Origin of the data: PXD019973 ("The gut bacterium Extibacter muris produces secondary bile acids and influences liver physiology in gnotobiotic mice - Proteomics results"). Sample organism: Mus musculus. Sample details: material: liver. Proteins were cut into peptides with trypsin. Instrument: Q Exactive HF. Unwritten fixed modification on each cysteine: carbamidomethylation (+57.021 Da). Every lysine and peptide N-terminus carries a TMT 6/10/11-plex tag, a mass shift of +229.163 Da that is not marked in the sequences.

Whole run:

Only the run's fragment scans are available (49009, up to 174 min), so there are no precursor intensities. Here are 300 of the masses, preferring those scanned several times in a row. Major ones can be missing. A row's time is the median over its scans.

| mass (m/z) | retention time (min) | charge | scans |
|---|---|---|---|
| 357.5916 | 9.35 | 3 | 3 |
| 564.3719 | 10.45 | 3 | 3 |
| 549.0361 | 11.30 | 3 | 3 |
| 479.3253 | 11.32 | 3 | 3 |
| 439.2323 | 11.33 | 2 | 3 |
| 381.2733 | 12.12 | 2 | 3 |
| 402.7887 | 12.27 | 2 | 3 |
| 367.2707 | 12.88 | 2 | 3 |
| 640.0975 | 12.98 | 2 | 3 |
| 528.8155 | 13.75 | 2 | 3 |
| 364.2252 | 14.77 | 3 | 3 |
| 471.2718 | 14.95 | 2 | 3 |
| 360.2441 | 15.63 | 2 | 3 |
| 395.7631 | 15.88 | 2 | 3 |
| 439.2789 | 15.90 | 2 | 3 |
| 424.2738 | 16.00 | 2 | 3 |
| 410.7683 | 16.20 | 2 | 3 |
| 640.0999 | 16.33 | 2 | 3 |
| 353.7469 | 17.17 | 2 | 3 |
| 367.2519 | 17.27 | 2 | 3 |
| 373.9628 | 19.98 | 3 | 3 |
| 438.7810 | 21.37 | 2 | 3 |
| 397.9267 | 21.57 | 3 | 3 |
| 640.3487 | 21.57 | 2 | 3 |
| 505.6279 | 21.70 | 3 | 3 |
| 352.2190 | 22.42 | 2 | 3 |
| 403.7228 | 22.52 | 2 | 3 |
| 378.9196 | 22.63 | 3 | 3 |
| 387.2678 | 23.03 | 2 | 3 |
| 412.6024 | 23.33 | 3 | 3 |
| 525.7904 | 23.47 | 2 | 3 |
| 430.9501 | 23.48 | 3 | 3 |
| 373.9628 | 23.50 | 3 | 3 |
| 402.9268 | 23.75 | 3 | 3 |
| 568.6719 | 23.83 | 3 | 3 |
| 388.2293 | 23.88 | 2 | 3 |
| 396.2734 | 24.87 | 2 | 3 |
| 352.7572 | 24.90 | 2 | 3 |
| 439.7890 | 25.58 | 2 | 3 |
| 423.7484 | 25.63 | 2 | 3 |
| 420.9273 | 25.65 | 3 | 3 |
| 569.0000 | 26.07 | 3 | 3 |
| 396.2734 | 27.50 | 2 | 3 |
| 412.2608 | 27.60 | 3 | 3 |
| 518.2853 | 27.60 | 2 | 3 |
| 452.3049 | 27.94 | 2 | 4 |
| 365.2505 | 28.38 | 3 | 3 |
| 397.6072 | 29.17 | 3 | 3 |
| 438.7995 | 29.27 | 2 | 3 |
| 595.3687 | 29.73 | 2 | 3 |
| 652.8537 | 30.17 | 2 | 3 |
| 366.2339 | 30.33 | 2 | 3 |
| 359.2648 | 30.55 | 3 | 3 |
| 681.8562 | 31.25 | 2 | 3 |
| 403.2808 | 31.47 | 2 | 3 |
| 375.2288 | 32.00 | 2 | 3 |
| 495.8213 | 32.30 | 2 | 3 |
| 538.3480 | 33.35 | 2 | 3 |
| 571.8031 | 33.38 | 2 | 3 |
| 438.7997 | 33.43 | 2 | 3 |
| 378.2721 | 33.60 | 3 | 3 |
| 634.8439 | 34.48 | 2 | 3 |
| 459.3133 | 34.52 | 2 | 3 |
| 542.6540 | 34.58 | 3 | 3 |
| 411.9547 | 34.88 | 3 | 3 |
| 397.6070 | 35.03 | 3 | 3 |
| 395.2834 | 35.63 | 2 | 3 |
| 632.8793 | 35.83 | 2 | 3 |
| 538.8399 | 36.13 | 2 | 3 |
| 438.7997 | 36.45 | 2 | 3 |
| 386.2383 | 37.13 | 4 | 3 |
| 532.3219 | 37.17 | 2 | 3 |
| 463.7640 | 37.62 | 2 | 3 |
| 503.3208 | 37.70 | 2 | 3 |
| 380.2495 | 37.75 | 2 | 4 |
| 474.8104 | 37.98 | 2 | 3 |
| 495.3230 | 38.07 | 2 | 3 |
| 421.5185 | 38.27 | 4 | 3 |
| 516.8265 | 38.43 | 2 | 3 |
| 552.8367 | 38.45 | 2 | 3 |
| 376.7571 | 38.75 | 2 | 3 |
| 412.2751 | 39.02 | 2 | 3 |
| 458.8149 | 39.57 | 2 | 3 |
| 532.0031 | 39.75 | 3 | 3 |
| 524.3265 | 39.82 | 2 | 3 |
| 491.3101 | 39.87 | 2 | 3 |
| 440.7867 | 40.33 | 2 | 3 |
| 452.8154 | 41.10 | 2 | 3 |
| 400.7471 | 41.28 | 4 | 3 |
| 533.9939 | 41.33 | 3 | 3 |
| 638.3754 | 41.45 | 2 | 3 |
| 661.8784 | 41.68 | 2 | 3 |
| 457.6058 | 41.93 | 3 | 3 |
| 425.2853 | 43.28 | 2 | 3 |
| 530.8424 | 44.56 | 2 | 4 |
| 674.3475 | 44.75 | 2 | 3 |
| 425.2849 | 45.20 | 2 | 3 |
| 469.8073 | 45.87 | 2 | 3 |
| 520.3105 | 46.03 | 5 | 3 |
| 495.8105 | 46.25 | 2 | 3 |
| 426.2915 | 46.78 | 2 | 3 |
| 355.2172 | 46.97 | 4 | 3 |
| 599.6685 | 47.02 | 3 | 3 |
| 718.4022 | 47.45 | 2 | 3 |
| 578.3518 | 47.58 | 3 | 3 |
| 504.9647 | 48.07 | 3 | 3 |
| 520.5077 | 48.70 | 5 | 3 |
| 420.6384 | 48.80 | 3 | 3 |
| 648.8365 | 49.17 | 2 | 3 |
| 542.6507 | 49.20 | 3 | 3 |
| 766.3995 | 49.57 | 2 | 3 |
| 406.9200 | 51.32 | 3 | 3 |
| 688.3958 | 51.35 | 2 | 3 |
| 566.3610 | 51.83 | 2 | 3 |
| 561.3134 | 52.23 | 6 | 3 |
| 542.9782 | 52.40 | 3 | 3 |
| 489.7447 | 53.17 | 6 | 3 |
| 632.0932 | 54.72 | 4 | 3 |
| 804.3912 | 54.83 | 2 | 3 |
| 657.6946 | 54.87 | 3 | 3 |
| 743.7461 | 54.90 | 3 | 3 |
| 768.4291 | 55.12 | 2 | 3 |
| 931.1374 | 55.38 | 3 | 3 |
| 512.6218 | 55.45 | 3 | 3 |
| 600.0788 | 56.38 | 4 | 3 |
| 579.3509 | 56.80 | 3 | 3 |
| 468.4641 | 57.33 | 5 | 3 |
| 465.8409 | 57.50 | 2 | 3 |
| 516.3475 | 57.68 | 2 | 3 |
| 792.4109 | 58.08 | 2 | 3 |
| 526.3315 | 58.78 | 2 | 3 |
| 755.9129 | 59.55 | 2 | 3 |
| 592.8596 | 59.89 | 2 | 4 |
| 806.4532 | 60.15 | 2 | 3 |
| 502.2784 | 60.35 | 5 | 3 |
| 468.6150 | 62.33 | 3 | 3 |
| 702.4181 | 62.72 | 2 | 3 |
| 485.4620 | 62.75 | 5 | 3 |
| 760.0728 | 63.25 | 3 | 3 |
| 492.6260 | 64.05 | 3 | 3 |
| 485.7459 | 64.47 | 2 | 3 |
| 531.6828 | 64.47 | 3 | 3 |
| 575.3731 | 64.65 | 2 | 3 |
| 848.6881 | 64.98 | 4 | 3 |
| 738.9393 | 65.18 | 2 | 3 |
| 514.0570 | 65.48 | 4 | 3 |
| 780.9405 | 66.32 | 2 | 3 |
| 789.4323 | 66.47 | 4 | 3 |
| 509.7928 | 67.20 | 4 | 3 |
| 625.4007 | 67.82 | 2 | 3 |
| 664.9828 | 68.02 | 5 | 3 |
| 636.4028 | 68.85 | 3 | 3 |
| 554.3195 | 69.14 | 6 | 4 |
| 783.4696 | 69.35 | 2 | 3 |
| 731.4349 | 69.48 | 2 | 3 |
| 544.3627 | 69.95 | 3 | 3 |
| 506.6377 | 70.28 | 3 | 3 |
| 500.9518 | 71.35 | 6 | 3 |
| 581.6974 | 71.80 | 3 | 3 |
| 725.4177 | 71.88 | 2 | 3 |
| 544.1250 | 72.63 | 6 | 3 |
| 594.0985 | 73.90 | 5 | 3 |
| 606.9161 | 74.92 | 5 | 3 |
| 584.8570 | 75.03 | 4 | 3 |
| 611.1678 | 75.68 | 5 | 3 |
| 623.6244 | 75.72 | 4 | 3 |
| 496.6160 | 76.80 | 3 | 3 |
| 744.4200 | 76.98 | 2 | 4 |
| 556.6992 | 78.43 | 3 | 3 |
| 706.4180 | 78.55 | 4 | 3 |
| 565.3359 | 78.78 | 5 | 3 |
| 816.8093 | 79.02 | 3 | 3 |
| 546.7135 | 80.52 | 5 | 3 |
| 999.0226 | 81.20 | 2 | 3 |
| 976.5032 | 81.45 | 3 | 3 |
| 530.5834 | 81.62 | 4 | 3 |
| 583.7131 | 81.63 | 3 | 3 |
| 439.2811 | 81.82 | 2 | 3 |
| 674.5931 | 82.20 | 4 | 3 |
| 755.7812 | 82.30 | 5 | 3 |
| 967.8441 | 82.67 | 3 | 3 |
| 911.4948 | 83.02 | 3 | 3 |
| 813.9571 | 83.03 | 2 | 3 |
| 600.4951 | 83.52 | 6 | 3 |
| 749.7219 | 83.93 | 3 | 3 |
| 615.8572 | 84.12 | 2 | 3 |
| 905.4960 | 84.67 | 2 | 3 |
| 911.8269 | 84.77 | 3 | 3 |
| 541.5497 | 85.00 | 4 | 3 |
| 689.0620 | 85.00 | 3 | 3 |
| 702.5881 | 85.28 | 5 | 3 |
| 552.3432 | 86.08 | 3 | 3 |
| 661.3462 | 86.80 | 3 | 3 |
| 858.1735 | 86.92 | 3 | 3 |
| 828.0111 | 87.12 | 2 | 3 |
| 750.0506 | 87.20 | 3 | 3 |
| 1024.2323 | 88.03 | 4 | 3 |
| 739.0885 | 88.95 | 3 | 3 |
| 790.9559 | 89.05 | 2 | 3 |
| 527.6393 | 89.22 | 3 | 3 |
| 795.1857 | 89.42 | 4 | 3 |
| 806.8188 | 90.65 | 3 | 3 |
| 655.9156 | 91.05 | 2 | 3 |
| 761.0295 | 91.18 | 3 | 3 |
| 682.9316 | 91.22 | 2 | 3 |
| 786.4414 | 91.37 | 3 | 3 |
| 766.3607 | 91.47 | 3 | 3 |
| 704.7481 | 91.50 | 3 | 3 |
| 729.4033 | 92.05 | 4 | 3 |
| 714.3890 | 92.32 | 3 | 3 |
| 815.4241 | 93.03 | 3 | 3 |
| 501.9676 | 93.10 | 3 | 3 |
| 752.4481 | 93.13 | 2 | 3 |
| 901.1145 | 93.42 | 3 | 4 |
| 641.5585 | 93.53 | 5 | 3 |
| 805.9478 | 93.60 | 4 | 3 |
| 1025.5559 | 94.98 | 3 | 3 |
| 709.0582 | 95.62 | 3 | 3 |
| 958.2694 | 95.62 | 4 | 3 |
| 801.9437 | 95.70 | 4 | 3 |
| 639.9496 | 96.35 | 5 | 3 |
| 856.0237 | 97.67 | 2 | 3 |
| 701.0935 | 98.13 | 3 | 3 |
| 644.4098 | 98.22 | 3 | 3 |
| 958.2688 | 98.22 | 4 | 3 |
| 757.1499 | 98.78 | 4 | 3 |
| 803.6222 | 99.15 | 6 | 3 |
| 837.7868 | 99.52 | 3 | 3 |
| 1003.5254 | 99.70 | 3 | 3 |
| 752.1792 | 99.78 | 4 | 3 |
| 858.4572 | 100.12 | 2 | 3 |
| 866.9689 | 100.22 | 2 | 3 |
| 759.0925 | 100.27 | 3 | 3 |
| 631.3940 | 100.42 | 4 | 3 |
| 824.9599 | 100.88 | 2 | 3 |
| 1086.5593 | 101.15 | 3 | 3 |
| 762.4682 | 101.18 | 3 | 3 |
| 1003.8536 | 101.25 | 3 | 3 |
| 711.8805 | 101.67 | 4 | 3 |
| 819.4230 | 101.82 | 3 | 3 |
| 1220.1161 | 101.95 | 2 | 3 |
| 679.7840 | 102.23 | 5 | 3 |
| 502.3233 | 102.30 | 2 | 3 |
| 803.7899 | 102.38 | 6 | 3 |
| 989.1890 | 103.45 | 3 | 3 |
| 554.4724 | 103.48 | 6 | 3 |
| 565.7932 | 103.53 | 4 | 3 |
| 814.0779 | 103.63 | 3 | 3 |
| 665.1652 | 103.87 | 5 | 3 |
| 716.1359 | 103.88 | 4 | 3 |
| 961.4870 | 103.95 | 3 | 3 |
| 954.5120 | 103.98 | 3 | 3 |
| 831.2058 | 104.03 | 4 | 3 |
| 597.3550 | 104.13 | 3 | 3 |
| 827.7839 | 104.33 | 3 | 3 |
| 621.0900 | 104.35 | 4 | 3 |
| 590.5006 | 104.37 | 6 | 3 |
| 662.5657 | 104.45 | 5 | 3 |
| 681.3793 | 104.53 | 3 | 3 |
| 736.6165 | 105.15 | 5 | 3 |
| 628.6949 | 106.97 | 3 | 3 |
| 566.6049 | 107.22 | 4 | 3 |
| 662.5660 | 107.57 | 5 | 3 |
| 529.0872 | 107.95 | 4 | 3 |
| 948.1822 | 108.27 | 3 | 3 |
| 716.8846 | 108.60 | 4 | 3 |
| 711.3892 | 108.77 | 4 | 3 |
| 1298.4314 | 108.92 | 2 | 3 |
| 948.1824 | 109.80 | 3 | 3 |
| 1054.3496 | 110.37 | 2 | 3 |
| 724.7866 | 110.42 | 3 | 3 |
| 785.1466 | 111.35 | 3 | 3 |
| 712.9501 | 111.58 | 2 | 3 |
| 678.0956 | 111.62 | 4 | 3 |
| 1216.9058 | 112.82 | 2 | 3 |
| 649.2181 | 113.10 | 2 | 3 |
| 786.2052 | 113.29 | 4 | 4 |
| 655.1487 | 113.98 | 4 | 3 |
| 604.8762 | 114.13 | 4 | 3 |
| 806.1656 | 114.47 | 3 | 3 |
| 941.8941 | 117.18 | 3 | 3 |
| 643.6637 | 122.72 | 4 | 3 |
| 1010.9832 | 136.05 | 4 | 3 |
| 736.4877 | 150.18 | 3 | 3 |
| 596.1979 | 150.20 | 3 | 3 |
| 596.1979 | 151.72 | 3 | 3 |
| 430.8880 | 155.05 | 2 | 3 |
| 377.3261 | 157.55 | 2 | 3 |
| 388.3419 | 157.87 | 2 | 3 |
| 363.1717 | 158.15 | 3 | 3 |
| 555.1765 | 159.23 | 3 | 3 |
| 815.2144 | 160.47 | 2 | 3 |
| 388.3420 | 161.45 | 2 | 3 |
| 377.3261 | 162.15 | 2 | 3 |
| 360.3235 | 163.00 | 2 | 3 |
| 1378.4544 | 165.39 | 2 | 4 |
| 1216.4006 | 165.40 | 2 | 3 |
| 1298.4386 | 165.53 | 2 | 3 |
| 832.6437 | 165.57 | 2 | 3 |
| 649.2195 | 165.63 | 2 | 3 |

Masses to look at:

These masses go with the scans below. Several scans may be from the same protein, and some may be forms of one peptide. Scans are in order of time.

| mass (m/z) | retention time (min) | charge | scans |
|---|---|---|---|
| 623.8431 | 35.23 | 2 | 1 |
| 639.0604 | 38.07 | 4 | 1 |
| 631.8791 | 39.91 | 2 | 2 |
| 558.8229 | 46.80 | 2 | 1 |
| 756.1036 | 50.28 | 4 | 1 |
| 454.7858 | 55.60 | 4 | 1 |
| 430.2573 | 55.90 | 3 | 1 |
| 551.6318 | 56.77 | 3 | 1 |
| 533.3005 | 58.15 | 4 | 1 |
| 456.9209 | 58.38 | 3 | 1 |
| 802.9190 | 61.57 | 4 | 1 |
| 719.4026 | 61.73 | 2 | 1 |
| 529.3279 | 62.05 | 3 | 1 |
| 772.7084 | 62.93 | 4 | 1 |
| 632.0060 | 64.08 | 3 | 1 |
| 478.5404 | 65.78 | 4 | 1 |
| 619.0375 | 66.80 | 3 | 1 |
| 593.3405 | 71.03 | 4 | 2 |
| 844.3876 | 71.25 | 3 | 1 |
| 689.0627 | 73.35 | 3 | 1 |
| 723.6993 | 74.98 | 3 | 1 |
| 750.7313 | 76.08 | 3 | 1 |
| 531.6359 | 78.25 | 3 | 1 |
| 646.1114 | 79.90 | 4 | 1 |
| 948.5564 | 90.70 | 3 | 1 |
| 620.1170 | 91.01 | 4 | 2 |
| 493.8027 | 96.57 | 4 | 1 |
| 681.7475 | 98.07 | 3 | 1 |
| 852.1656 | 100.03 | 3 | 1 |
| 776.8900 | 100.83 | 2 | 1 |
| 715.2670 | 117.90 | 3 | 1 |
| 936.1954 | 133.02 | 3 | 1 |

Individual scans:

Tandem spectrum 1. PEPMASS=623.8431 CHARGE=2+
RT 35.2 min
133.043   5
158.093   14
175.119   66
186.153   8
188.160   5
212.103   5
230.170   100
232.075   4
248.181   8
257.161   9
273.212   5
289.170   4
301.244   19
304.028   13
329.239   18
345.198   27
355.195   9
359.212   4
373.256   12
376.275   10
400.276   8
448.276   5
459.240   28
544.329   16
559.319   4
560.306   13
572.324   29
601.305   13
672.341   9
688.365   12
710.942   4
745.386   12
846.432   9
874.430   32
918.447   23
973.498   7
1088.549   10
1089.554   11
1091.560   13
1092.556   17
Marked peaks: 230.170 (intact tag) | 175.119 (y(1)) | 874.430 (b(6)) | 918.447 (y(8)) | 301.244 (a(1)) | 329.239 (b(1)) | 158.093 (y(1)-NH3) | 560.306 (b(3)) | 373.256 (y(3)) | 745.386 (b(5)) | 688.365 (b(4)) | 846.432 (a(6)) | 257.161 (y(2)-NH3) | 400.276 (b(2)) | 973.498 (b(7)) | 133.043 (immonium C(cam)) | 559.319 (y(5)) | 232.075 (internal AC)
ID: VACQGEVVR
Confidence in the match: 99%

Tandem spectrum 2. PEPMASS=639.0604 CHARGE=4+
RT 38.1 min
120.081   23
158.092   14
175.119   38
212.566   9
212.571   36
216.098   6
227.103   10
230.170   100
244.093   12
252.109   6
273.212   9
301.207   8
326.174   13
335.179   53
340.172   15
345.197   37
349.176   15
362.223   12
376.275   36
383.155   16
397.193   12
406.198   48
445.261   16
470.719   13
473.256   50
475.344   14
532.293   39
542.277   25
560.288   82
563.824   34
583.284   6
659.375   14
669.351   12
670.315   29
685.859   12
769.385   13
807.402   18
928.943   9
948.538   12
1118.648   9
Marked peaks: 230.170 (intact tag) | 560.288 (b(3)) | 473.256 (b(2)) | 406.198 (b(5)^2+) | 532.293 (a(3)) | 175.119 (y(1)) | 345.197 (b(1)) | 563.824 (y(8)^2+) | 670.315 (y(6)) | 542.277 (b(3)-H2O) | 120.081 (immonium F) | 807.402 (y(12)^2+) | 445.261 (a(2)) | 349.176 (b(4)^2+) | 340.172 (b(4)-H2O^2+) | 158.092 (y(1)-NH3) | 470.719 (b(6)^2+) | 769.385 (y(7)) | 397.193 (b(5)-H2O^2+) | 685.859 (y(10)^2+) | 244.093 (internal NE) | 928.943 (y(14)^2+) | 216.098 (internal QS) | 583.284 (y(5)) | 252.109 (internal HN)
ID: DQSHNENEEDKVSSSSFR
Confidence in the match: 99%

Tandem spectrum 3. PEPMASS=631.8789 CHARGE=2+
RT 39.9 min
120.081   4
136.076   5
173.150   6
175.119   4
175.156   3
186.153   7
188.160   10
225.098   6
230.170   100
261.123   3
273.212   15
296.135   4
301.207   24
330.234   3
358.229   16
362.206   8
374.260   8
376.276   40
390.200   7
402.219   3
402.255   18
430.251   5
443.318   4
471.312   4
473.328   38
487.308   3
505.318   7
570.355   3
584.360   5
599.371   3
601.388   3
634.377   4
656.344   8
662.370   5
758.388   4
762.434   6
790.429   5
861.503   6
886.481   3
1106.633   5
Marked peaks: 230.170 (intact tag) | 376.276 (y(1)) | 473.328 (y(2)) | 301.207 (b(1)) | 402.255 (b(2)) | 273.212 (a(1)) | 374.260 (a(2)) | 861.503 (y(5)) | 762.434 (a(5)) | 662.370 (b(4)) | 136.076 (immonium Y) | 584.360 (y(3)-NH3) | 790.429 (b(5)) | 634.377 (a(4)) | 471.312 (a(3)) | 601.388 (y(3)) | 261.123 (internal PY)
ID: ATPYQPK
Confidence in the match: 99%

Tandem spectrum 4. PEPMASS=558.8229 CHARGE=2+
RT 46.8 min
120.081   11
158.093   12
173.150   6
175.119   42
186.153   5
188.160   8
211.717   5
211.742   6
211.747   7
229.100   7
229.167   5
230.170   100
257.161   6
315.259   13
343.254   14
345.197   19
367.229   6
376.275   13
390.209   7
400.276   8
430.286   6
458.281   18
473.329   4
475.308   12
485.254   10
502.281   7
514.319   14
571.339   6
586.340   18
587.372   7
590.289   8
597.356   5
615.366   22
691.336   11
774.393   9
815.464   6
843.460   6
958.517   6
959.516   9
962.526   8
Marked peaks: 230.170 (intact tag) | 175.119 (y(1)) | 615.366 (b(4)) | 514.319 (b(3)) | 343.254 (b(1)) | 315.259 (a(1)) | 158.093 (y(1)-NH3) | 485.254 (y(4)-NH3) | 774.393 (y(7)) | 400.276 (b(2)) | 587.372 (a(4)) | 502.281 (y(4)) | 257.161 (y(2)-NH3) | 843.460 (b(6)) | 815.464 (a(6)) | 597.356 (b(4)-H2O)
ID: IGNTPMVR
Confidence in the match: 99%

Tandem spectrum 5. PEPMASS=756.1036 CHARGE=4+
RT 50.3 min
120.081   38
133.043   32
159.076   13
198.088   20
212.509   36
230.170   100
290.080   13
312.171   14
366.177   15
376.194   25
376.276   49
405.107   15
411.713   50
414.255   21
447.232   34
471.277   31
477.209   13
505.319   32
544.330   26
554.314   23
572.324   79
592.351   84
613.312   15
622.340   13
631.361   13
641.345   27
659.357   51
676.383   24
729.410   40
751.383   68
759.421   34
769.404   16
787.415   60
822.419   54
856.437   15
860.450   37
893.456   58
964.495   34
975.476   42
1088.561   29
Marked peaks: 230.170 (intact tag) | 592.351 (y(3)) | 572.324 (b(4)) | 787.415 (b(6)) | 659.357 (b(5)) | 376.276 (y(1)) | 975.476 (y(6)) | 729.410 (y(4)) | 120.081 (immonium F) | 860.450 (y(5)) | 759.421 (a(6)) | 133.043 (immonium C(cam)) | 505.319 (y(2)) | 471.277 (b(3)) | 1088.561 (y(7)) | 641.345 (b(5)-H2O) | 544.330 (a(4)) | 554.314 (b(4)-H2O) | 414.255 (b(2)) | 769.404 (b(6)-H2O) | 405.107 (internal CED) | 613.312 (y(8)^2+) | 366.177 (internal HLD) | 290.080 (internal CE) | 631.361 (a(5)) | 159.076 (internal GT)
ID: PSGTSQCEDGSAGGFQHLDMHSEK selected as M+1
Confidence in the match: 98%

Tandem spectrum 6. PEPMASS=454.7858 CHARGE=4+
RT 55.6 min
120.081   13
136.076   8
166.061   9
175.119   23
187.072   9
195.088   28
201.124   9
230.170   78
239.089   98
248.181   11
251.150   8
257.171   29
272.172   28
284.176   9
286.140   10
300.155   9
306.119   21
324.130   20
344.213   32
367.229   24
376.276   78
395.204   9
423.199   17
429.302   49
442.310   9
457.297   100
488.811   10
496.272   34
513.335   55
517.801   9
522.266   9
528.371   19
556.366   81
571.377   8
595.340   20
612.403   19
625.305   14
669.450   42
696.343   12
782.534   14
Marked peaks: 457.297 (b(3)) | 556.366 (b(4)) | 230.170 (intact tag) | 376.276 (y(1)) | 513.335 (y(2)) | 429.302 (a(3)) | 669.450 (b(5)) | 344.213 (b(2)) | 257.171 (y(2)^2+) | 195.088 (internal HG) | 306.119 (internal HGE-H2O) | 324.130 (internal HGE) | 612.403 (y(3)) | 528.371 (a(4)) | 423.199 (internal HGEV) | 782.534 (b(6)) | 286.140 (internal GEV) | 488.811 (b(8)^2+) | 517.801 (y(7)^2+) | 187.072 (internal GE) | 251.150 (internal IH)
ID: GGLVLIHGEVVHK
Confidence in the match: 99%

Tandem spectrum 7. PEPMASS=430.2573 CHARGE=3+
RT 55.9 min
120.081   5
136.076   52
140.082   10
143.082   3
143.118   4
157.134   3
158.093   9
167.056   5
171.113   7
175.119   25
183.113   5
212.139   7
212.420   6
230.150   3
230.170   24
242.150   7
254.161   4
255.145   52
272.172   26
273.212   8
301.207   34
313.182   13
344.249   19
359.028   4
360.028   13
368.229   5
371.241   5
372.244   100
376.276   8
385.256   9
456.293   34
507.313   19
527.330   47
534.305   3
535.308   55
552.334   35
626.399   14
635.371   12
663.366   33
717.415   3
Marked peaks: 372.244 (b(2)) | 535.308 (b(3)) | 136.076 (immonium Y) | 255.145 (y(2)-NH3) | 527.330 (y(5)) | 301.207 (b(1)) | 456.293 (y(4)) | 663.366 (b(4)) | 272.172 (y(2)) | 175.119 (y(1)) | 230.170 (intact tag) | 507.313 (a(3)) | 344.249 (a(2)) | 626.399 (y(6)) | 635.371 (a(4)) | 158.093 (y(1)-NH3) | 385.256 (y(3)) | 273.212 (a(1)) | 242.150 (internal VAA) | 171.113 (internal VA) | 368.229 (y(3)-NH3) | 254.161 (y(2)-H2O) | 143.118 (internal VA-CO) | 143.082 (internal AA)
ID: AAYQVAALPR
Confidence in the match: 99%

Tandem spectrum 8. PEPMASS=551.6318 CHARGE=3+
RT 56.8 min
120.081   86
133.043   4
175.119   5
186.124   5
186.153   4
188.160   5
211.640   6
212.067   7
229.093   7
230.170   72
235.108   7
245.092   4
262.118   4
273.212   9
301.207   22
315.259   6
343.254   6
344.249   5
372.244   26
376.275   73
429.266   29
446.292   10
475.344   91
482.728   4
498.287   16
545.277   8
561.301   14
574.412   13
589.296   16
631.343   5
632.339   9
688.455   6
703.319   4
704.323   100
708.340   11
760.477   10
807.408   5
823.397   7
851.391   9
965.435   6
Marked peaks: 704.323 (b(5)) | 475.344 (y(2)) | 120.081 (immonium F) | 376.275 (y(1)) | 230.170 (intact tag) | 429.266 (b(3)) | 372.244 (b(2)) | 301.207 (b(1)) | 589.296 (b(4)) | 561.301 (a(4)) | 574.412 (y(3)) | 273.212 (a(1)) | 851.391 (b(6)) | 823.397 (a(6)) | 229.093 (internal NN) | 688.455 (y(4)) | 965.435 (b(7)) | 344.249 (a(2)) | 133.043 (immonium C(cam)) | 262.118 (internal FN)
ID: AAGCDFNNVVK
Confidence in the match: 99%

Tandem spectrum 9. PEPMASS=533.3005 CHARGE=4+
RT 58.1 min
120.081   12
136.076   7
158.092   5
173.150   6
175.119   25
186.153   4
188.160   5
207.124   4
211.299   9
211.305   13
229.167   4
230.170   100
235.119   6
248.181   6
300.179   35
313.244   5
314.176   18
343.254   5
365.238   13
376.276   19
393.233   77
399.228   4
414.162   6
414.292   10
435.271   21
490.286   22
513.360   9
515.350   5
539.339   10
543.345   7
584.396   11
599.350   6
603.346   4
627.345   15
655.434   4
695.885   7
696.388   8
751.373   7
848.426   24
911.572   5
Marked peaks: 230.170 (intact tag) | 393.233 (b(1)) | 175.119 (y(1)) | 848.426 (y(8)) | 490.286 (b(2)) | 435.271 (y(3)) | 314.176 (b(3)^2+) | 627.345 (b(3)) | 365.238 (a(1)) | 120.081 (immonium F) | 696.388 (y(11)^2+ iso1) | 695.885 (y(11)^2+) | 136.076 (immonium Y) | 543.345 (internal GQK) | 751.373 (y(7)) | 235.119 (internal PH) | 414.162 (internal PGGSD) | 599.350 (a(3)) | 158.092 (y(1)-NH3) | 207.124 (internal PH-CO) | 603.346 (y(9)^2+) | 399.228 (b(5)^2+)
ID: YPHLGQKPGGSDFLR
Confidence in the match: 99%

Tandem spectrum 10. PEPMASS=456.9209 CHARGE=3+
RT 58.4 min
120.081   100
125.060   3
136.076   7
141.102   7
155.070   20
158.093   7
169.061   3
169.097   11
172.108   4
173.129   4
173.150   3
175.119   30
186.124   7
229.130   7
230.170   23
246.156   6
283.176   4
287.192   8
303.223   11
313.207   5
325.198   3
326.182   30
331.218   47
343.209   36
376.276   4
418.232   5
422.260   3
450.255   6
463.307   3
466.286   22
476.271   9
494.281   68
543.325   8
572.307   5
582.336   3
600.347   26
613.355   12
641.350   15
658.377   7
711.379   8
Marked peaks: 120.081 (immonium F) | 494.281 (b(2)) | 331.218 (b(1)) | 343.209 (y(3)) | 326.182 (y(3)-NH3) | 175.119 (y(1)) | 600.347 (y(6)) | 230.170 (intact tag) | 466.286 (a(2)) | 641.350 (b(3)) | 613.355 (a(3)) | 303.223 (a(1)) | 169.097 (internal PA) | 476.271 (b(2)-H2O) | 543.325 (y(5)) | 711.379 (y(7)-NH3) | 136.076 (immonium Y) | 158.093 (y(1)-NH3) | 229.130 (y(2)-NH3) | 141.102 (internal PA-CO) | 246.156 (y(2)) | 172.108 (y(3)^2+) | 582.336 (y(6)-H2O) | 325.198 (y(3)-H2O)
ID: TYFQGSLPAR
Confidence in the match: 99%

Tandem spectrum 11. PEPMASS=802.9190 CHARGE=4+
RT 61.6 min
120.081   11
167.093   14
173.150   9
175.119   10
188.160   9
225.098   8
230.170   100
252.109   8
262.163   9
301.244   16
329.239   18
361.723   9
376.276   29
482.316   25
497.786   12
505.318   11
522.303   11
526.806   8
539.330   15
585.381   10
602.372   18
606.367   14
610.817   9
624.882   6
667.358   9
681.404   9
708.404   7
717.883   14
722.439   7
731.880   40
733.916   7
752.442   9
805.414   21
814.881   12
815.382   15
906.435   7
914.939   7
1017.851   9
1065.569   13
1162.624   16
Marked peaks: 230.170 (intact tag) | 731.880 (b(13)^2+) | 805.414 (b(14)^2+) | 329.239 (b(1)) | 301.244 (a(1)) | 1162.624 (y(12)) | 539.330 (y(5)) | 1065.569 (y(11)) | 522.303 (y(5)-NH3) | 120.081 (immonium F) | 175.119 (y(1)) | 681.404 (y(7)) | 610.817 (b(11)^2+) | 752.442 (y(8)) | 667.358 (b(12)^2+)
ID: VSAGR[Methyl]GSMSSGLEFVSHNPPSEAAAPPVAR
Confidence in the match: 35%

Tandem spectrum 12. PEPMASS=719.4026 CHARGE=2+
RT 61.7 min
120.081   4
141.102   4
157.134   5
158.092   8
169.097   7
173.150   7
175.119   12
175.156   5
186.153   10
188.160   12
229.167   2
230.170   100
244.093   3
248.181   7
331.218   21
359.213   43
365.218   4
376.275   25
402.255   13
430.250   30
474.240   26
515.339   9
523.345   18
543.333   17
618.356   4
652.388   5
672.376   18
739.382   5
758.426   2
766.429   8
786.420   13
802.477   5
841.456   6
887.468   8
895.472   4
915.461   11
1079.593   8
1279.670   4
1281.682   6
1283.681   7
Marked peaks: 230.170 (intact tag) | 359.213 (b(1)) | 430.250 (b(2)) | 376.275 (y(1)) | 331.218 (a(1)) | 672.376 (b(4)) | 523.345 (y(2)) | 543.333 (b(3)) | 786.420 (b(5)) | 402.255 (a(2)) | 915.461 (b(6)) | 515.339 (a(3)) | 766.429 (y(4)) | 1079.593 (y(7)) | 887.468 (a(6)) | 652.388 (y(3)) | 895.472 (y(5)) | 120.081 (immonium F) | 244.093 (internal EN) | 758.426 (a(5))
ID: EALENEFK
Confidence in the match: 99%

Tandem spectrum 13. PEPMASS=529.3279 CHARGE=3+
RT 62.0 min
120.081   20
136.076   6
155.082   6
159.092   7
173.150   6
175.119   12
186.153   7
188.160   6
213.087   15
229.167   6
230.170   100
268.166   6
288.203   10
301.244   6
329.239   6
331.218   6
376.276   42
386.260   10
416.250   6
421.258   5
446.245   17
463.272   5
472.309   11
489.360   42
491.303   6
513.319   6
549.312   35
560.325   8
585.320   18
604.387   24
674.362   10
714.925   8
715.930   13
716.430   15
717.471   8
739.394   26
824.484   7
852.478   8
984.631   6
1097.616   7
Marked peaks: 230.170 (intact tag) | 376.276 (y(1)) | 489.360 (y(2)) | 549.312 (b(8)^2+) | 739.394 (b(5)-NH3) | 604.387 (y(3)) | 585.320 (b(3)-NH3) | 446.245 (b(2)) | 852.478 (b(6)-NH3) | 717.471 (y(4)) | 1097.616 (b(8)) | 331.218 (b(1)) | 268.166 (internal PGL) | 984.631 (y(7)) | 155.082 (internal PG)
ID: TDRPGLLDLK
Confidence in the match: 99%

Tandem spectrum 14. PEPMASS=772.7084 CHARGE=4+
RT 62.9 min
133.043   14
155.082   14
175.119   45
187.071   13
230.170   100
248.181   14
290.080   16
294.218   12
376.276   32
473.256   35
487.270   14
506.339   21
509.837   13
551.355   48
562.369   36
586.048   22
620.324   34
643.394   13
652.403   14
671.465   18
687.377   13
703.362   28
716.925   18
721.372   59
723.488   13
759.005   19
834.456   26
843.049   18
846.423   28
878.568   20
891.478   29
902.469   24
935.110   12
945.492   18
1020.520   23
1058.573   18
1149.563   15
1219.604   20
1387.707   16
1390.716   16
Marked peaks: 230.170 (intact tag) | 175.119 (y(1)) | 562.369 (b(10)^3+) | 902.469 (y(8)) | 586.048 (b(11)^3+) | 506.339 (b(8)^3+) | 878.568 (b(11)^2+) | 1219.604 (y(11)) | 759.005 (b(8)^2+) | 843.049 (b(10)^2+) | 723.488 (b(7)^2+) | 687.377 (y(6)) | 935.110 (b(12)^2+) | 294.218 (b(1)^2+)
ID: KVISTTKAPAAIGPYSQAVQVDR
Confidence in the match: 90%

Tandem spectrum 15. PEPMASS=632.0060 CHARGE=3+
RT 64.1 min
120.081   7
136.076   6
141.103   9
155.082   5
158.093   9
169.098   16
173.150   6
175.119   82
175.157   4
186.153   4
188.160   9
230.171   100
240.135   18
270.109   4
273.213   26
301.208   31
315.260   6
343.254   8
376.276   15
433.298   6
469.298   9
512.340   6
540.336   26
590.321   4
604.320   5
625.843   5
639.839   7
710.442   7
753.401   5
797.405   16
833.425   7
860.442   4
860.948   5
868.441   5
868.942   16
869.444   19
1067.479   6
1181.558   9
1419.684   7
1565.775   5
Marked peaks: 230.171 (intact tag) | 175.119 (y(1)) | 301.208 (b(1)) | 540.336 (b(4)) | 273.213 (a(1)) | 240.135 (internal PAA) | 797.405 (y(15)^2+) | 158.093 (y(1)-NH3) | 469.298 (b(3)) | 710.442 (b(6)) | 512.340 (a(4)) | 136.076 (immonium Y)
ID: APAAIGPYSQAVQVDR plus a sodium ion in place of a proton (+21.982 Da), site not determined
Confidence in the match: 40%

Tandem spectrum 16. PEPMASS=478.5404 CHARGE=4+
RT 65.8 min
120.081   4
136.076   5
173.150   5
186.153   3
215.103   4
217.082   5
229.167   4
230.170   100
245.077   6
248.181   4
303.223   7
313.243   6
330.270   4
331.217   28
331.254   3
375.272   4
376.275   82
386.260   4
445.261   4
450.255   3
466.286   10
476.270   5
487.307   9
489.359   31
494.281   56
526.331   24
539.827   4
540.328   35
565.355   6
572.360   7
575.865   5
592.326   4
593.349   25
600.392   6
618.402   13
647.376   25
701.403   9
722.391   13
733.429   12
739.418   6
Marked peaks: 230.170 (intact tag) | 376.275 (y(1)) | 494.281 (b(2)) | 540.328 (b(5)^2+) | 489.359 (y(2)) | 331.217 (b(1)) | 593.349 (b(3)) | 647.376 (b(7)^2+) | 722.391 (b(4)) | 618.402 (y(3)) | 733.429 (y(4)) | 466.286 (a(2)) | 487.307 (internal EK) | 701.403 (internal EKVD) | 572.360 (internal KVD) | 303.223 (a(1)) | 565.355 (a(3)) | 600.392 (y(3)-H2O) | 245.077 (internal DE) | 136.076 (immonium Y) | 217.082 (internal DE-CO) | 476.270 (b(2)-H2O) | 215.103 (internal VD)
ID: TYVEKVDELK
Confidence in the match: 99%

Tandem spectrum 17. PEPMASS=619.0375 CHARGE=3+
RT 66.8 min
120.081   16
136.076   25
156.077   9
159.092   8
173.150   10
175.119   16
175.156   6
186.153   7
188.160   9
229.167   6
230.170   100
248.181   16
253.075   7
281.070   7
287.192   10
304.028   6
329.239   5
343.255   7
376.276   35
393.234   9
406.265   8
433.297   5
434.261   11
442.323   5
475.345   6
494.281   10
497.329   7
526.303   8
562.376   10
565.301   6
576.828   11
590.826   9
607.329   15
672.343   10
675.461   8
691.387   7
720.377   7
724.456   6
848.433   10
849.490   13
Marked peaks: 230.170 (intact tag) | 376.276 (y(1)) | 120.081 (immonium F) | 434.261 (b(2)) | 562.376 (y(3)) | 287.192 (b(1)) | 590.826 (b(6)^2+) | 406.265 (a(2)) | 526.303 (b(5)^2+) | 675.461 (y(4)) | 475.345 (y(2)) | 565.301 (b(3))
ID: GFMKEELSVK
Confidence in the match: 99%

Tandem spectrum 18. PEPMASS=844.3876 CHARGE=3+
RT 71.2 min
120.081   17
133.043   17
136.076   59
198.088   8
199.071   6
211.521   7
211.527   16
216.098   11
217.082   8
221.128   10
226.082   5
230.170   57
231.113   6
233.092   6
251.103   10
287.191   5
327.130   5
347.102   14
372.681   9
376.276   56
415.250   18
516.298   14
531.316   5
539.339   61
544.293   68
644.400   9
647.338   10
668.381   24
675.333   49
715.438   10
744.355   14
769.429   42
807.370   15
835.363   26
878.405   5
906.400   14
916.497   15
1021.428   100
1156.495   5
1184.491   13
Marked peaks: 1021.428 (b(7)) | 544.293 (b(3)) | 539.339 (y(2)) | 136.076 (immonium Y) | 230.170 (intact tag) | 376.276 (y(1)) | 675.333 (b(4)) | 769.429 (y(4)) | 835.363 (b(5)) | 668.381 (y(3)) | 415.250 (b(2)) | 120.081 (immonium F) | 133.043 (immonium C(cam)) | 916.497 (y(5)) | 807.370 (a(5)) | 347.102 (internal CAD) | 906.400 (b(6)) | 516.298 (a(3)) | 1184.491 (b(8)) | 216.098 (internal NT) | 647.338 (a(4)) | 251.103 (internal YS) | 217.082 (internal SE) | 198.088 (internal NT-H2O) | 199.071 (internal SE-H2O) | 233.092 (internal YS-H2O) | 1156.495 (a(8)) | 878.405 (a(6)) | 287.191 (b(1))
ID: GQEMCADYSENTFTEYK
Confidence in the match: 99%

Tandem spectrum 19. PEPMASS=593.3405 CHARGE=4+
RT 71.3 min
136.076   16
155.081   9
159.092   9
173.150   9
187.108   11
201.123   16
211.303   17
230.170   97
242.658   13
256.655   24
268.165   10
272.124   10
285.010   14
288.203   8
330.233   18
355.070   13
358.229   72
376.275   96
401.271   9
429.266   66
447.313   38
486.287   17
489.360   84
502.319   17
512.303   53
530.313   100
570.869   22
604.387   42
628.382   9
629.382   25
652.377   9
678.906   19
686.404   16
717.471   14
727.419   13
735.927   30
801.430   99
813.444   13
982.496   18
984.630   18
Against scan 13, this peptide measures about 784.37 Da heavier. The peaks in common include scan 13's y(1), y(2), y(3), y(4) and y(7).
Marked peaks: 530.313 (b(3)) | 801.430 (b(6)) | 230.170 (intact tag) | 376.275 (y(1)) | 489.360 (y(2)) | 358.229 (b(1)) | 429.266 (b(2)) | 512.303 (b(3)-H2O) | 604.387 (y(3)) | 735.927 (y(11)^2+) | 629.382 (b(4)) | 570.869 (y(8)^2+) | 678.906 (y(10)^2+) | 330.233 (a(1)) | 984.630 (y(7)) | 502.319 (a(3)) | 686.404 (b(5)) | 201.123 (internal TV) | 717.471 (y(4)) | 727.419 (y(11)-NH3^2+) | 272.124 (internal VGD) | 268.165 (internal PGL) | 401.271 (a(2)) | 155.081 (internal PG) | 628.382 (y(9)^2+)
ID: QATVGDVNTDRPGLLDLK
Confidence in the match: 99%

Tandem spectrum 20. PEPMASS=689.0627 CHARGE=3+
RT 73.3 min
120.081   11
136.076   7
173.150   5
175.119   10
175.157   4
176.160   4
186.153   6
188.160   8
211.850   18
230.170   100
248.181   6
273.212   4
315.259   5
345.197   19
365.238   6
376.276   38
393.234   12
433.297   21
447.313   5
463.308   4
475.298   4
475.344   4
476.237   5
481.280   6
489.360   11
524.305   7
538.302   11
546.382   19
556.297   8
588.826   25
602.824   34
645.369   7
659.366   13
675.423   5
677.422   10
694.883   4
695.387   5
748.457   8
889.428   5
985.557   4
Marked peaks: 230.170 (intact tag) | 376.276 (y(1)) | 602.824 (b(6)^2+) | 433.297 (y(2)) | 546.382 (y(3)) | 345.197 (b(1)) | 659.366 (b(7)^2+) | 538.302 (b(5)^2+) | 677.422 (y(4)) | 748.457 (y(5)) | 481.280 (b(4)^2+) | 695.387 (b(8)^2+ iso1) | 694.883 (b(8)^2+)
ID: DKVCNELAMLGK
Confidence in the match: 99%

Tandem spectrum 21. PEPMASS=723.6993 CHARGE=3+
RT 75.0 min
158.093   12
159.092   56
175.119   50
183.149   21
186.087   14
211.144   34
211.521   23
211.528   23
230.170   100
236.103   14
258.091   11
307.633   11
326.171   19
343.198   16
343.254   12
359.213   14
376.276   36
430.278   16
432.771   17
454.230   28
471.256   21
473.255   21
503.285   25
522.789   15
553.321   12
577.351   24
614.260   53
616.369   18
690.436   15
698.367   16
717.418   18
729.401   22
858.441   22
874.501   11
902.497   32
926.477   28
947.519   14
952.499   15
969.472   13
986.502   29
Marked peaks: no ion series assigned
ID: not identified

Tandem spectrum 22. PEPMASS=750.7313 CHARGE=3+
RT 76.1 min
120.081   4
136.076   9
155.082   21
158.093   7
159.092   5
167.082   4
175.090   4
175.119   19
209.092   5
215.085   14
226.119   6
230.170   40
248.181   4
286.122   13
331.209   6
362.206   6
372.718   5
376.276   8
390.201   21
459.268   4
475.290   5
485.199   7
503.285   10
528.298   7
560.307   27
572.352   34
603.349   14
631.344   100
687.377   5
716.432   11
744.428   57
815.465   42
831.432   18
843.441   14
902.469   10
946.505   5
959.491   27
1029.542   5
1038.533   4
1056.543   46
Marked peaks: 631.344 (y(5)) | 1056.543 (y(9)) | 230.170 (intact tag) | 959.491 (b(5)) | 390.201 (b(1)) | 175.119 (y(1)) | 503.285 (b(2)) | 136.076 (immonium Y) | 158.093 (y(1)-NH3) | 362.206 (a(1)) | 475.290 (a(2)) | 1038.533 (y(9)-H2O)
ID: CLYRHAYPDGRLQSQR selected as M+1
Confidence in the match: 15%
Other contenders: AMQRADEALSKDTAER, probability 10%
More than one peptide fits the precursor and some of the fragments.

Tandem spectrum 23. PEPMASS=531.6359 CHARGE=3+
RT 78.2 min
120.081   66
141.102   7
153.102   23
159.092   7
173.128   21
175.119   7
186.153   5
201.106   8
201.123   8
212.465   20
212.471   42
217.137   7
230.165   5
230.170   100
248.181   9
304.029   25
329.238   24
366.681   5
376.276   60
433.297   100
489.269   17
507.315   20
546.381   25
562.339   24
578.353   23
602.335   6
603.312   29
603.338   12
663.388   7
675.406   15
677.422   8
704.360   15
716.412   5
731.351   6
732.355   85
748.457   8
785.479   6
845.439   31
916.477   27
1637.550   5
Relative to scan 20, the neutral mass is about 472.28 Da lighter. Shared peaks include that scan's y(1), y(2), y(3), y(4) and y(5).
Marked peaks: 433.297 (y(2)) | 230.170 (intact tag) | 732.355 (b(4)) | 376.276 (y(1)) | 845.439 (b(5)) | 603.312 (b(3)) | 916.477 (b(6)) | 546.381 (y(3)) | 329.238 (b(1)) | 489.269 (b(2)) | 704.360 (a(4)) | 748.457 (y(5)) | 677.422 (y(4))
ID: VCNELAMLGK
Confidence in the match: 99%

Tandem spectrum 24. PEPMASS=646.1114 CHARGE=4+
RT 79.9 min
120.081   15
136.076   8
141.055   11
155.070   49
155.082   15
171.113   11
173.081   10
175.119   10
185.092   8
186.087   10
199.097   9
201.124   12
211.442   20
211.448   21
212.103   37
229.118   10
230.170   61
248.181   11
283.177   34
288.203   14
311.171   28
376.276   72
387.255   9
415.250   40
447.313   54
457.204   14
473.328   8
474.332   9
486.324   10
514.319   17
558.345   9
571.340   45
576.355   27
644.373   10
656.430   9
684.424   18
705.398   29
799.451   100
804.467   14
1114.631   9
Marked peaks: 799.451 (b(6)) | 376.276 (y(1)) | 230.170 (intact tag) | 447.313 (y(2)) | 571.340 (b(4)) | 415.250 (b(2)) | 212.103 (internal PGG) | 705.398 (y(4)) | 311.171 (internal VPGG) | 576.355 (y(3)) | 684.424 (b(5)) | 514.319 (b(3)) | 155.082 (internal PG) | 457.204 (internal PSSGQ) | 804.467 (y(5)) | 201.124 (internal LD-CO) | 171.113 (internal GL) | 229.118 (internal LD) | 186.087 (internal GQ) | 486.324 (a(3)) | 558.345 (y(3)-H2O) | 387.255 (a(2)) | 1114.631 (y(9)) | 656.430 (a(5)) | 185.092 (internal PS)
ID: GQVGLDPSSGQLVPGGVVEEAK
Confidence in the match: 99%

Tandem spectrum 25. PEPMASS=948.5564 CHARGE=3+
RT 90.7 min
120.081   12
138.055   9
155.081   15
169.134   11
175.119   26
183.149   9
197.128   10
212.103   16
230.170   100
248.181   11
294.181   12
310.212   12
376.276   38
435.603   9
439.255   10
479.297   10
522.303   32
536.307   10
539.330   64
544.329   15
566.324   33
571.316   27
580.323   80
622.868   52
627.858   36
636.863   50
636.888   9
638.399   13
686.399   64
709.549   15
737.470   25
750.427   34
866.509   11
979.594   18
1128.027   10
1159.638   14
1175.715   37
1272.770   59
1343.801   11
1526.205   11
Marked peaks: 230.170 (intact tag) | 580.323 (b(7)^2+) | 539.330 (y(5)) | 686.399 (b(9)^2+) | 1272.770 (y(12)) | 636.863 (b(8)^2+) | 1175.715 (y(11)) | 627.858 (b(8)-H2O^2+) | 750.427 (b(10)^2+) | 522.303 (y(5)-NH3) | 571.316 (b(7)-H2O^2+) | 175.119 (y(1)) | 737.470 (y(7)) | 979.594 (y(9)) | 155.081 (internal GP) | 544.329 (internal KEG) | 1159.638 (b(7)) | 638.399 (y(6)) | 294.181 (internal PPV) | 310.212 (internal PVL) | 1343.801 (y(13)) | 169.134 (internal PV-CO) | 866.509 (y(8)) | 536.307 (internal PPVLE) | 197.128 (internal PV) | 439.255 (internal PVLE) | 636.888 (y(12)^2+)
ID: DKEGPSSIVQAPPVLEVVPPLGR selected as M+1
Confidence in the match: 99%

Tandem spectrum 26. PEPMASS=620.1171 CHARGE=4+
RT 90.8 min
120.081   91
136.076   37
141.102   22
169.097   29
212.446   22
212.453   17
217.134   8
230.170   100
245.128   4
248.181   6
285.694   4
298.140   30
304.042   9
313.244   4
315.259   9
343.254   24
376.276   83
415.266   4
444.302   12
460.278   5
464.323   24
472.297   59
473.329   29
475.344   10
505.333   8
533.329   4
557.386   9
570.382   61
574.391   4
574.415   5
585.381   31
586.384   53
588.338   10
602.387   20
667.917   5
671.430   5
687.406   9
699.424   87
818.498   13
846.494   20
Marked peaks: 230.170 (intact tag) | 120.081 (immonium F) | 699.424 (b(4)) | 376.276 (y(1)) | 570.382 (y(3)) | 472.297 (b(2)) | 586.384 (y(6)^2+) | 136.076 (immonium Y) | 585.381 (b(3)) | 298.140 (internal PAE) | 169.097 (internal PA) | 473.329 (y(2)) | 343.254 (b(1)) | 464.323 (y(4)^2+) | 141.102 (internal PA-CO) | 846.494 (b(5)) | 602.387 (internal PFK) | 818.498 (a(5)) | 444.302 (a(2)) | 557.386 (a(3)) | 315.259 (a(1)) | 505.333 (internal FK) | 217.134 (internal FP-CO) | 667.917 (y(7)^2+) | 671.430 (a(4)) | 285.694 (y(3)^2+) | 245.128 (internal FP)
ID: IEINFPAEYPFKPPK
Confidence in the match: 99%

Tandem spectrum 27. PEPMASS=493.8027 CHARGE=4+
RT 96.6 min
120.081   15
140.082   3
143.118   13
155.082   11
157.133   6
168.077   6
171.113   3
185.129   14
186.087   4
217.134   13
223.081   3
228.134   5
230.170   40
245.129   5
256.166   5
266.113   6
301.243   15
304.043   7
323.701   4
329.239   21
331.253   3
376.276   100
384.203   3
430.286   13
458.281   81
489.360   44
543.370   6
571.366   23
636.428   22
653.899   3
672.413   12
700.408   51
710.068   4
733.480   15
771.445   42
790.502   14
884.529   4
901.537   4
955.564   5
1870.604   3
Marked peaks: 376.276 (y(1)) | 458.281 (b(2)) | 700.408 (b(4)) | 489.360 (y(2)) | 771.445 (b(5)) | 230.170 (intact tag) | 571.366 (b(3)) | 636.428 (y(3)) | 329.239 (b(1)) | 733.480 (y(4)) | 120.081 (immonium F) | 301.243 (a(1)) | 790.502 (y(5)) | 185.129 (internal AI) | 430.286 (a(2)) | 217.134 (internal PF-CO) | 143.118 (internal AV-CO) | 672.413 (a(4)) | 155.082 (internal GP) | 157.133 (internal AI-CO) | 543.370 (a(3)) | 955.564 (b(7)) | 256.166 (internal AIA) | 228.134 (internal VQ) | 245.129 (internal PF) | 901.537 (y(6)-NH3) | 186.087 (internal QG) | 884.529 (b(6)) | 171.113 (internal AV)
ID: VEIEAIAVQGPFIK
Confidence in the match: 99%

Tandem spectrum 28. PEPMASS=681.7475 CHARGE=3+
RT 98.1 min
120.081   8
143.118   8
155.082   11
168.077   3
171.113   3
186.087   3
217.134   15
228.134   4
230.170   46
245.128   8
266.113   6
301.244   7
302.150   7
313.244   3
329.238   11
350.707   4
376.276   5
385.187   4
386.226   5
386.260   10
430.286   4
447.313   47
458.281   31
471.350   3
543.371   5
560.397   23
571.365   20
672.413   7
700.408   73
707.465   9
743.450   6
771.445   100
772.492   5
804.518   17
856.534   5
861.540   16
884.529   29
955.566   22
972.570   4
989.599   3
Against scan 27, the neutral mass is about 71.04 Da heavier. Shared peaks include that scan's b(1), b(2), b(3), b(4), b(5), b(6) and b(7). Shifted by that mass: that scan's y(1) to 447.313 (y(2) here), y(2) to 560.397 (y(3) here), y(3) to 707.465 (y(4) here), y(4) to 804.518 (y(5) here), y(5) to 861.540 (y(6) here).
Marked peaks: 771.445 (b(5)) | 700.408 (b(4)) | 447.313 (y(2)) | 230.170 (intact tag) | 458.281 (b(2)) | 884.529 (b(6)) | 560.397 (y(3)) | 955.566 (b(7)) | 571.365 (b(3)) | 804.518 (y(5)) | 861.540 (y(6)) | 217.134 (internal PF-CO) | 329.238 (b(1)) | 155.082 (internal GP) | 707.465 (y(4)) | 245.128 (internal PF) | 143.118 (internal AV-CO) | 120.081 (immonium F) | 672.413 (y(11)^2+) | 302.150 (internal GPF) | 301.244 (a(1)) | 743.450 (a(5)) | 856.534 (a(6)) | 543.371 (a(3)) | 430.286 (a(2)) | 972.570 (y(7)-NH3) | 228.134 (internal VQ) | 186.087 (internal QG) | 471.350 (internal IK) | 989.599 (y(7)) | 171.113 (internal AV)
ID: VEIEAIAVQGPFIKA
Confidence in the match: 99%

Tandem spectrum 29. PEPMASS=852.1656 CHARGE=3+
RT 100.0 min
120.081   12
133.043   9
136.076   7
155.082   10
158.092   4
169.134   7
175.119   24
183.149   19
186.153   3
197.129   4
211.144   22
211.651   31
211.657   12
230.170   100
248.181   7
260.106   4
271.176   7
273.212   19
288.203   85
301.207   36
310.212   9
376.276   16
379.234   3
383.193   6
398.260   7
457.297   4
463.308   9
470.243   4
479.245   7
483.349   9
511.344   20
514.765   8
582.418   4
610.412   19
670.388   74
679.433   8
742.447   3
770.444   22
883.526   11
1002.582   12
Marked peaks: 230.170 (intact tag) | 288.203 (y(2)) | 670.388 (y(6)) | 301.207 (b(1)) | 175.119 (y(1)) | 211.144 (internal PL) | 770.444 (b(5)) | 511.344 (b(3)) | 273.212 (a(1)) | 610.412 (b(4)) | 183.149 (internal PL-CO) | 120.081 (immonium F) | 883.526 (b(6)) | 155.082 (internal PG) | 483.349 (a(3)) | 133.043 (immonium C(cam)) | 310.212 (internal PLV) | 169.134 (internal PV-CO) | 271.176 (y(2)-NH3) | 398.260 (b(2)) | 383.193 (internal DPGL) | 470.243 (internal PLVC) | 582.418 (a(4)) | 197.129 (internal PV) | 158.092 (y(1)-NH3) | 260.106 (internal VC) | 742.447 (a(5))
ID: APLVCLPVFVSKDPGLDLR
Confidence in the match: 99%

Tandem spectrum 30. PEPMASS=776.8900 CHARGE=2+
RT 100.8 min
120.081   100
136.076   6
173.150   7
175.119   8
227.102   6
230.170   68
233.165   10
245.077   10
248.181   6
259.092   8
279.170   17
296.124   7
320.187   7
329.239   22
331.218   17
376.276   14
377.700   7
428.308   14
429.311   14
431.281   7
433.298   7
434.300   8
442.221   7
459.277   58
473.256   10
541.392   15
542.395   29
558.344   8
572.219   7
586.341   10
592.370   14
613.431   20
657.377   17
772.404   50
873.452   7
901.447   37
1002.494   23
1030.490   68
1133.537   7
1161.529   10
Marked peaks: 120.081 (immonium F) | 230.170 (intact tag) | 1030.490 (b(7)) | 459.277 (b(2)) | 772.404 (b(5)) | 901.447 (b(6)) | 1002.494 (a(7)) | 657.377 (b(4)) | 279.170 (y(2)) | 331.218 (b(1)) | 245.077 (internal DE) | 1161.529 (b(8)) | 259.092 (internal EE) | 431.281 (a(2)) | 572.219 (internal PTDEE) | 873.452 (a(6)) | 1133.537 (a(8))
ID: TQPTDEEMLFI
Confidence in the match: 99%

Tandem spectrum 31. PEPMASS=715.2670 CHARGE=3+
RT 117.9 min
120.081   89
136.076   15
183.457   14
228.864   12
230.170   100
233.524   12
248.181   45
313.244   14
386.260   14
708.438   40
Marked peaks: no ion series assigned
ID: no reliable match

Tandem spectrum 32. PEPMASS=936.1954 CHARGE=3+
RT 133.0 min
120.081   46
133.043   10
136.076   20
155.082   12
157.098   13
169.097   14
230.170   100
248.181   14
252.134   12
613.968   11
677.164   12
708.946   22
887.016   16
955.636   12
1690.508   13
Marked peaks: no ion series assigned
ID: unidentified

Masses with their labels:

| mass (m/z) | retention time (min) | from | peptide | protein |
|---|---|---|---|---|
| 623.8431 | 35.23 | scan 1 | VACQGEVVR | Eprs1 |
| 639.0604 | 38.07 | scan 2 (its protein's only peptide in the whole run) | DQSHNENEEDKVSSSSFR | Coasy (rests on one peptide) |
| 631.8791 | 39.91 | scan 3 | ATPYQPK | Dpyd |
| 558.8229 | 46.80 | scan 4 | IGNTPMVR | Cbs |
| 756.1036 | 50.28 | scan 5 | PSGTSQCEDGSAGGFQHLDMHSEK selected as M+1 | Cbs |
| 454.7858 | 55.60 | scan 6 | GGLVLIHGEVVHK | Phyhd1 |
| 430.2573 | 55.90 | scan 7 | AAYQVAALPR | Rida |
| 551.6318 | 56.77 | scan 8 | AAGCDFNNVVK | Rida |
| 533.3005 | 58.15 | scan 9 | YPHLGQKPGGSDFLR | Arpp19 |
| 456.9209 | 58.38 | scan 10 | TYFQGSLPAR | Rida |
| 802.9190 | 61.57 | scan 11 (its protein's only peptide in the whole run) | VSAGR[Methyl]GSMSSGLEFVSHNPPSEAAAPPVAR (only a guess) | Atxn2, if the peptide is right (rests on one peptide) |
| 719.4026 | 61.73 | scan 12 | EALENEFK | Gsto1 |
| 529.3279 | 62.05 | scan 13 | TDRPGLLDLK | Dbi |
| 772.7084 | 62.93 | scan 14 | KVISTTKAPAAIGPYSQAVQVDR | Rida |
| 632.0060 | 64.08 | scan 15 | APAAIGPYSQAVQVDR plus a sodium ion in place of a proton (+21.982 Da), site not determined (only a guess) | Rida, if the peptide is right |
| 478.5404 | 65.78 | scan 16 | TYVEKVDELK | Dbi |
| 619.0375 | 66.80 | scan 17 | GFMKEELSVK | Cbs |
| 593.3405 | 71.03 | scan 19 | QATVGDVNTDRPGLLDLK | Dbi |
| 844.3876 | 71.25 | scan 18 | GQEMCADYSENTFTEYK | Gc |
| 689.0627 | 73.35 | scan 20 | DKVCNELAMLGK | Gc |
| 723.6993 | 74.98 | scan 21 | unlabelled | - |
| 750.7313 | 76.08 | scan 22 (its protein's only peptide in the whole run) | CLYRHAYPDGRLQSQR selected as M+1 (only a guess) | Mkrn2, if the peptide is right (rests on one peptide) |
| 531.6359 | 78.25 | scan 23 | VCNELAMLGK | Gc |
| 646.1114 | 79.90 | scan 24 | GQVGLDPSSGQLVPGGVVEEAK | Rida |
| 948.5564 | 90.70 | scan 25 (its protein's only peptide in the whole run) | DKEGPSSIVQAPPVLEVVPPLGR selected as M+1 | Cdc42ep4 (rests on one peptide) |
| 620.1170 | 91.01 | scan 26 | IEINFPAEYPFKPPK | Ube2l3 |
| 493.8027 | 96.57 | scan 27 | VEIEAIAVQGPFIK | Rida |
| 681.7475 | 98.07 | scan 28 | VEIEAIAVQGPFIKA | Rida |
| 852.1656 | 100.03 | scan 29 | APLVCLPVFVSKDPGLDLR | Ester hydrolase C11orf54 homolog (Q91V76) |
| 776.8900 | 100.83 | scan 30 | TQPTDEEMLFI | Dbi |
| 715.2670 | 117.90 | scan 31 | unlabelled | - |
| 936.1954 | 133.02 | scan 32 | unlabelled | - |

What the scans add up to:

- Scans 4, 5 and 17: 3 peptides of Cystathionine beta-synthase (Cbs, Q91WT9). These scans cover residues 2-25, 81-88 and 392-401 of its 561 residues.
- Scans 7, 8, 10, 14, 24, 27 and 28: 7 peptides of 2-iminobutanoate/2-iminopropanoate deaminase (Rida, P52760). These scans cover residues 7-29, 35-56, 68-78, 98-117 and 121-135 of its 135 residues. Scan 15 may belong here too.
- Scans 13, 16, 19 and 30: 4 peptides of Acyl-CoA-binding protein (Dbi, P31786). These scans cover residues 18-28, 34-51 and 73-82 of its 87 residues.
- Scans 18, 20 and 23: 3 peptides of Vitamin D-binding protein (Gc, P21614). These scans cover residues 26-37 and 403-419 of its 476 residues.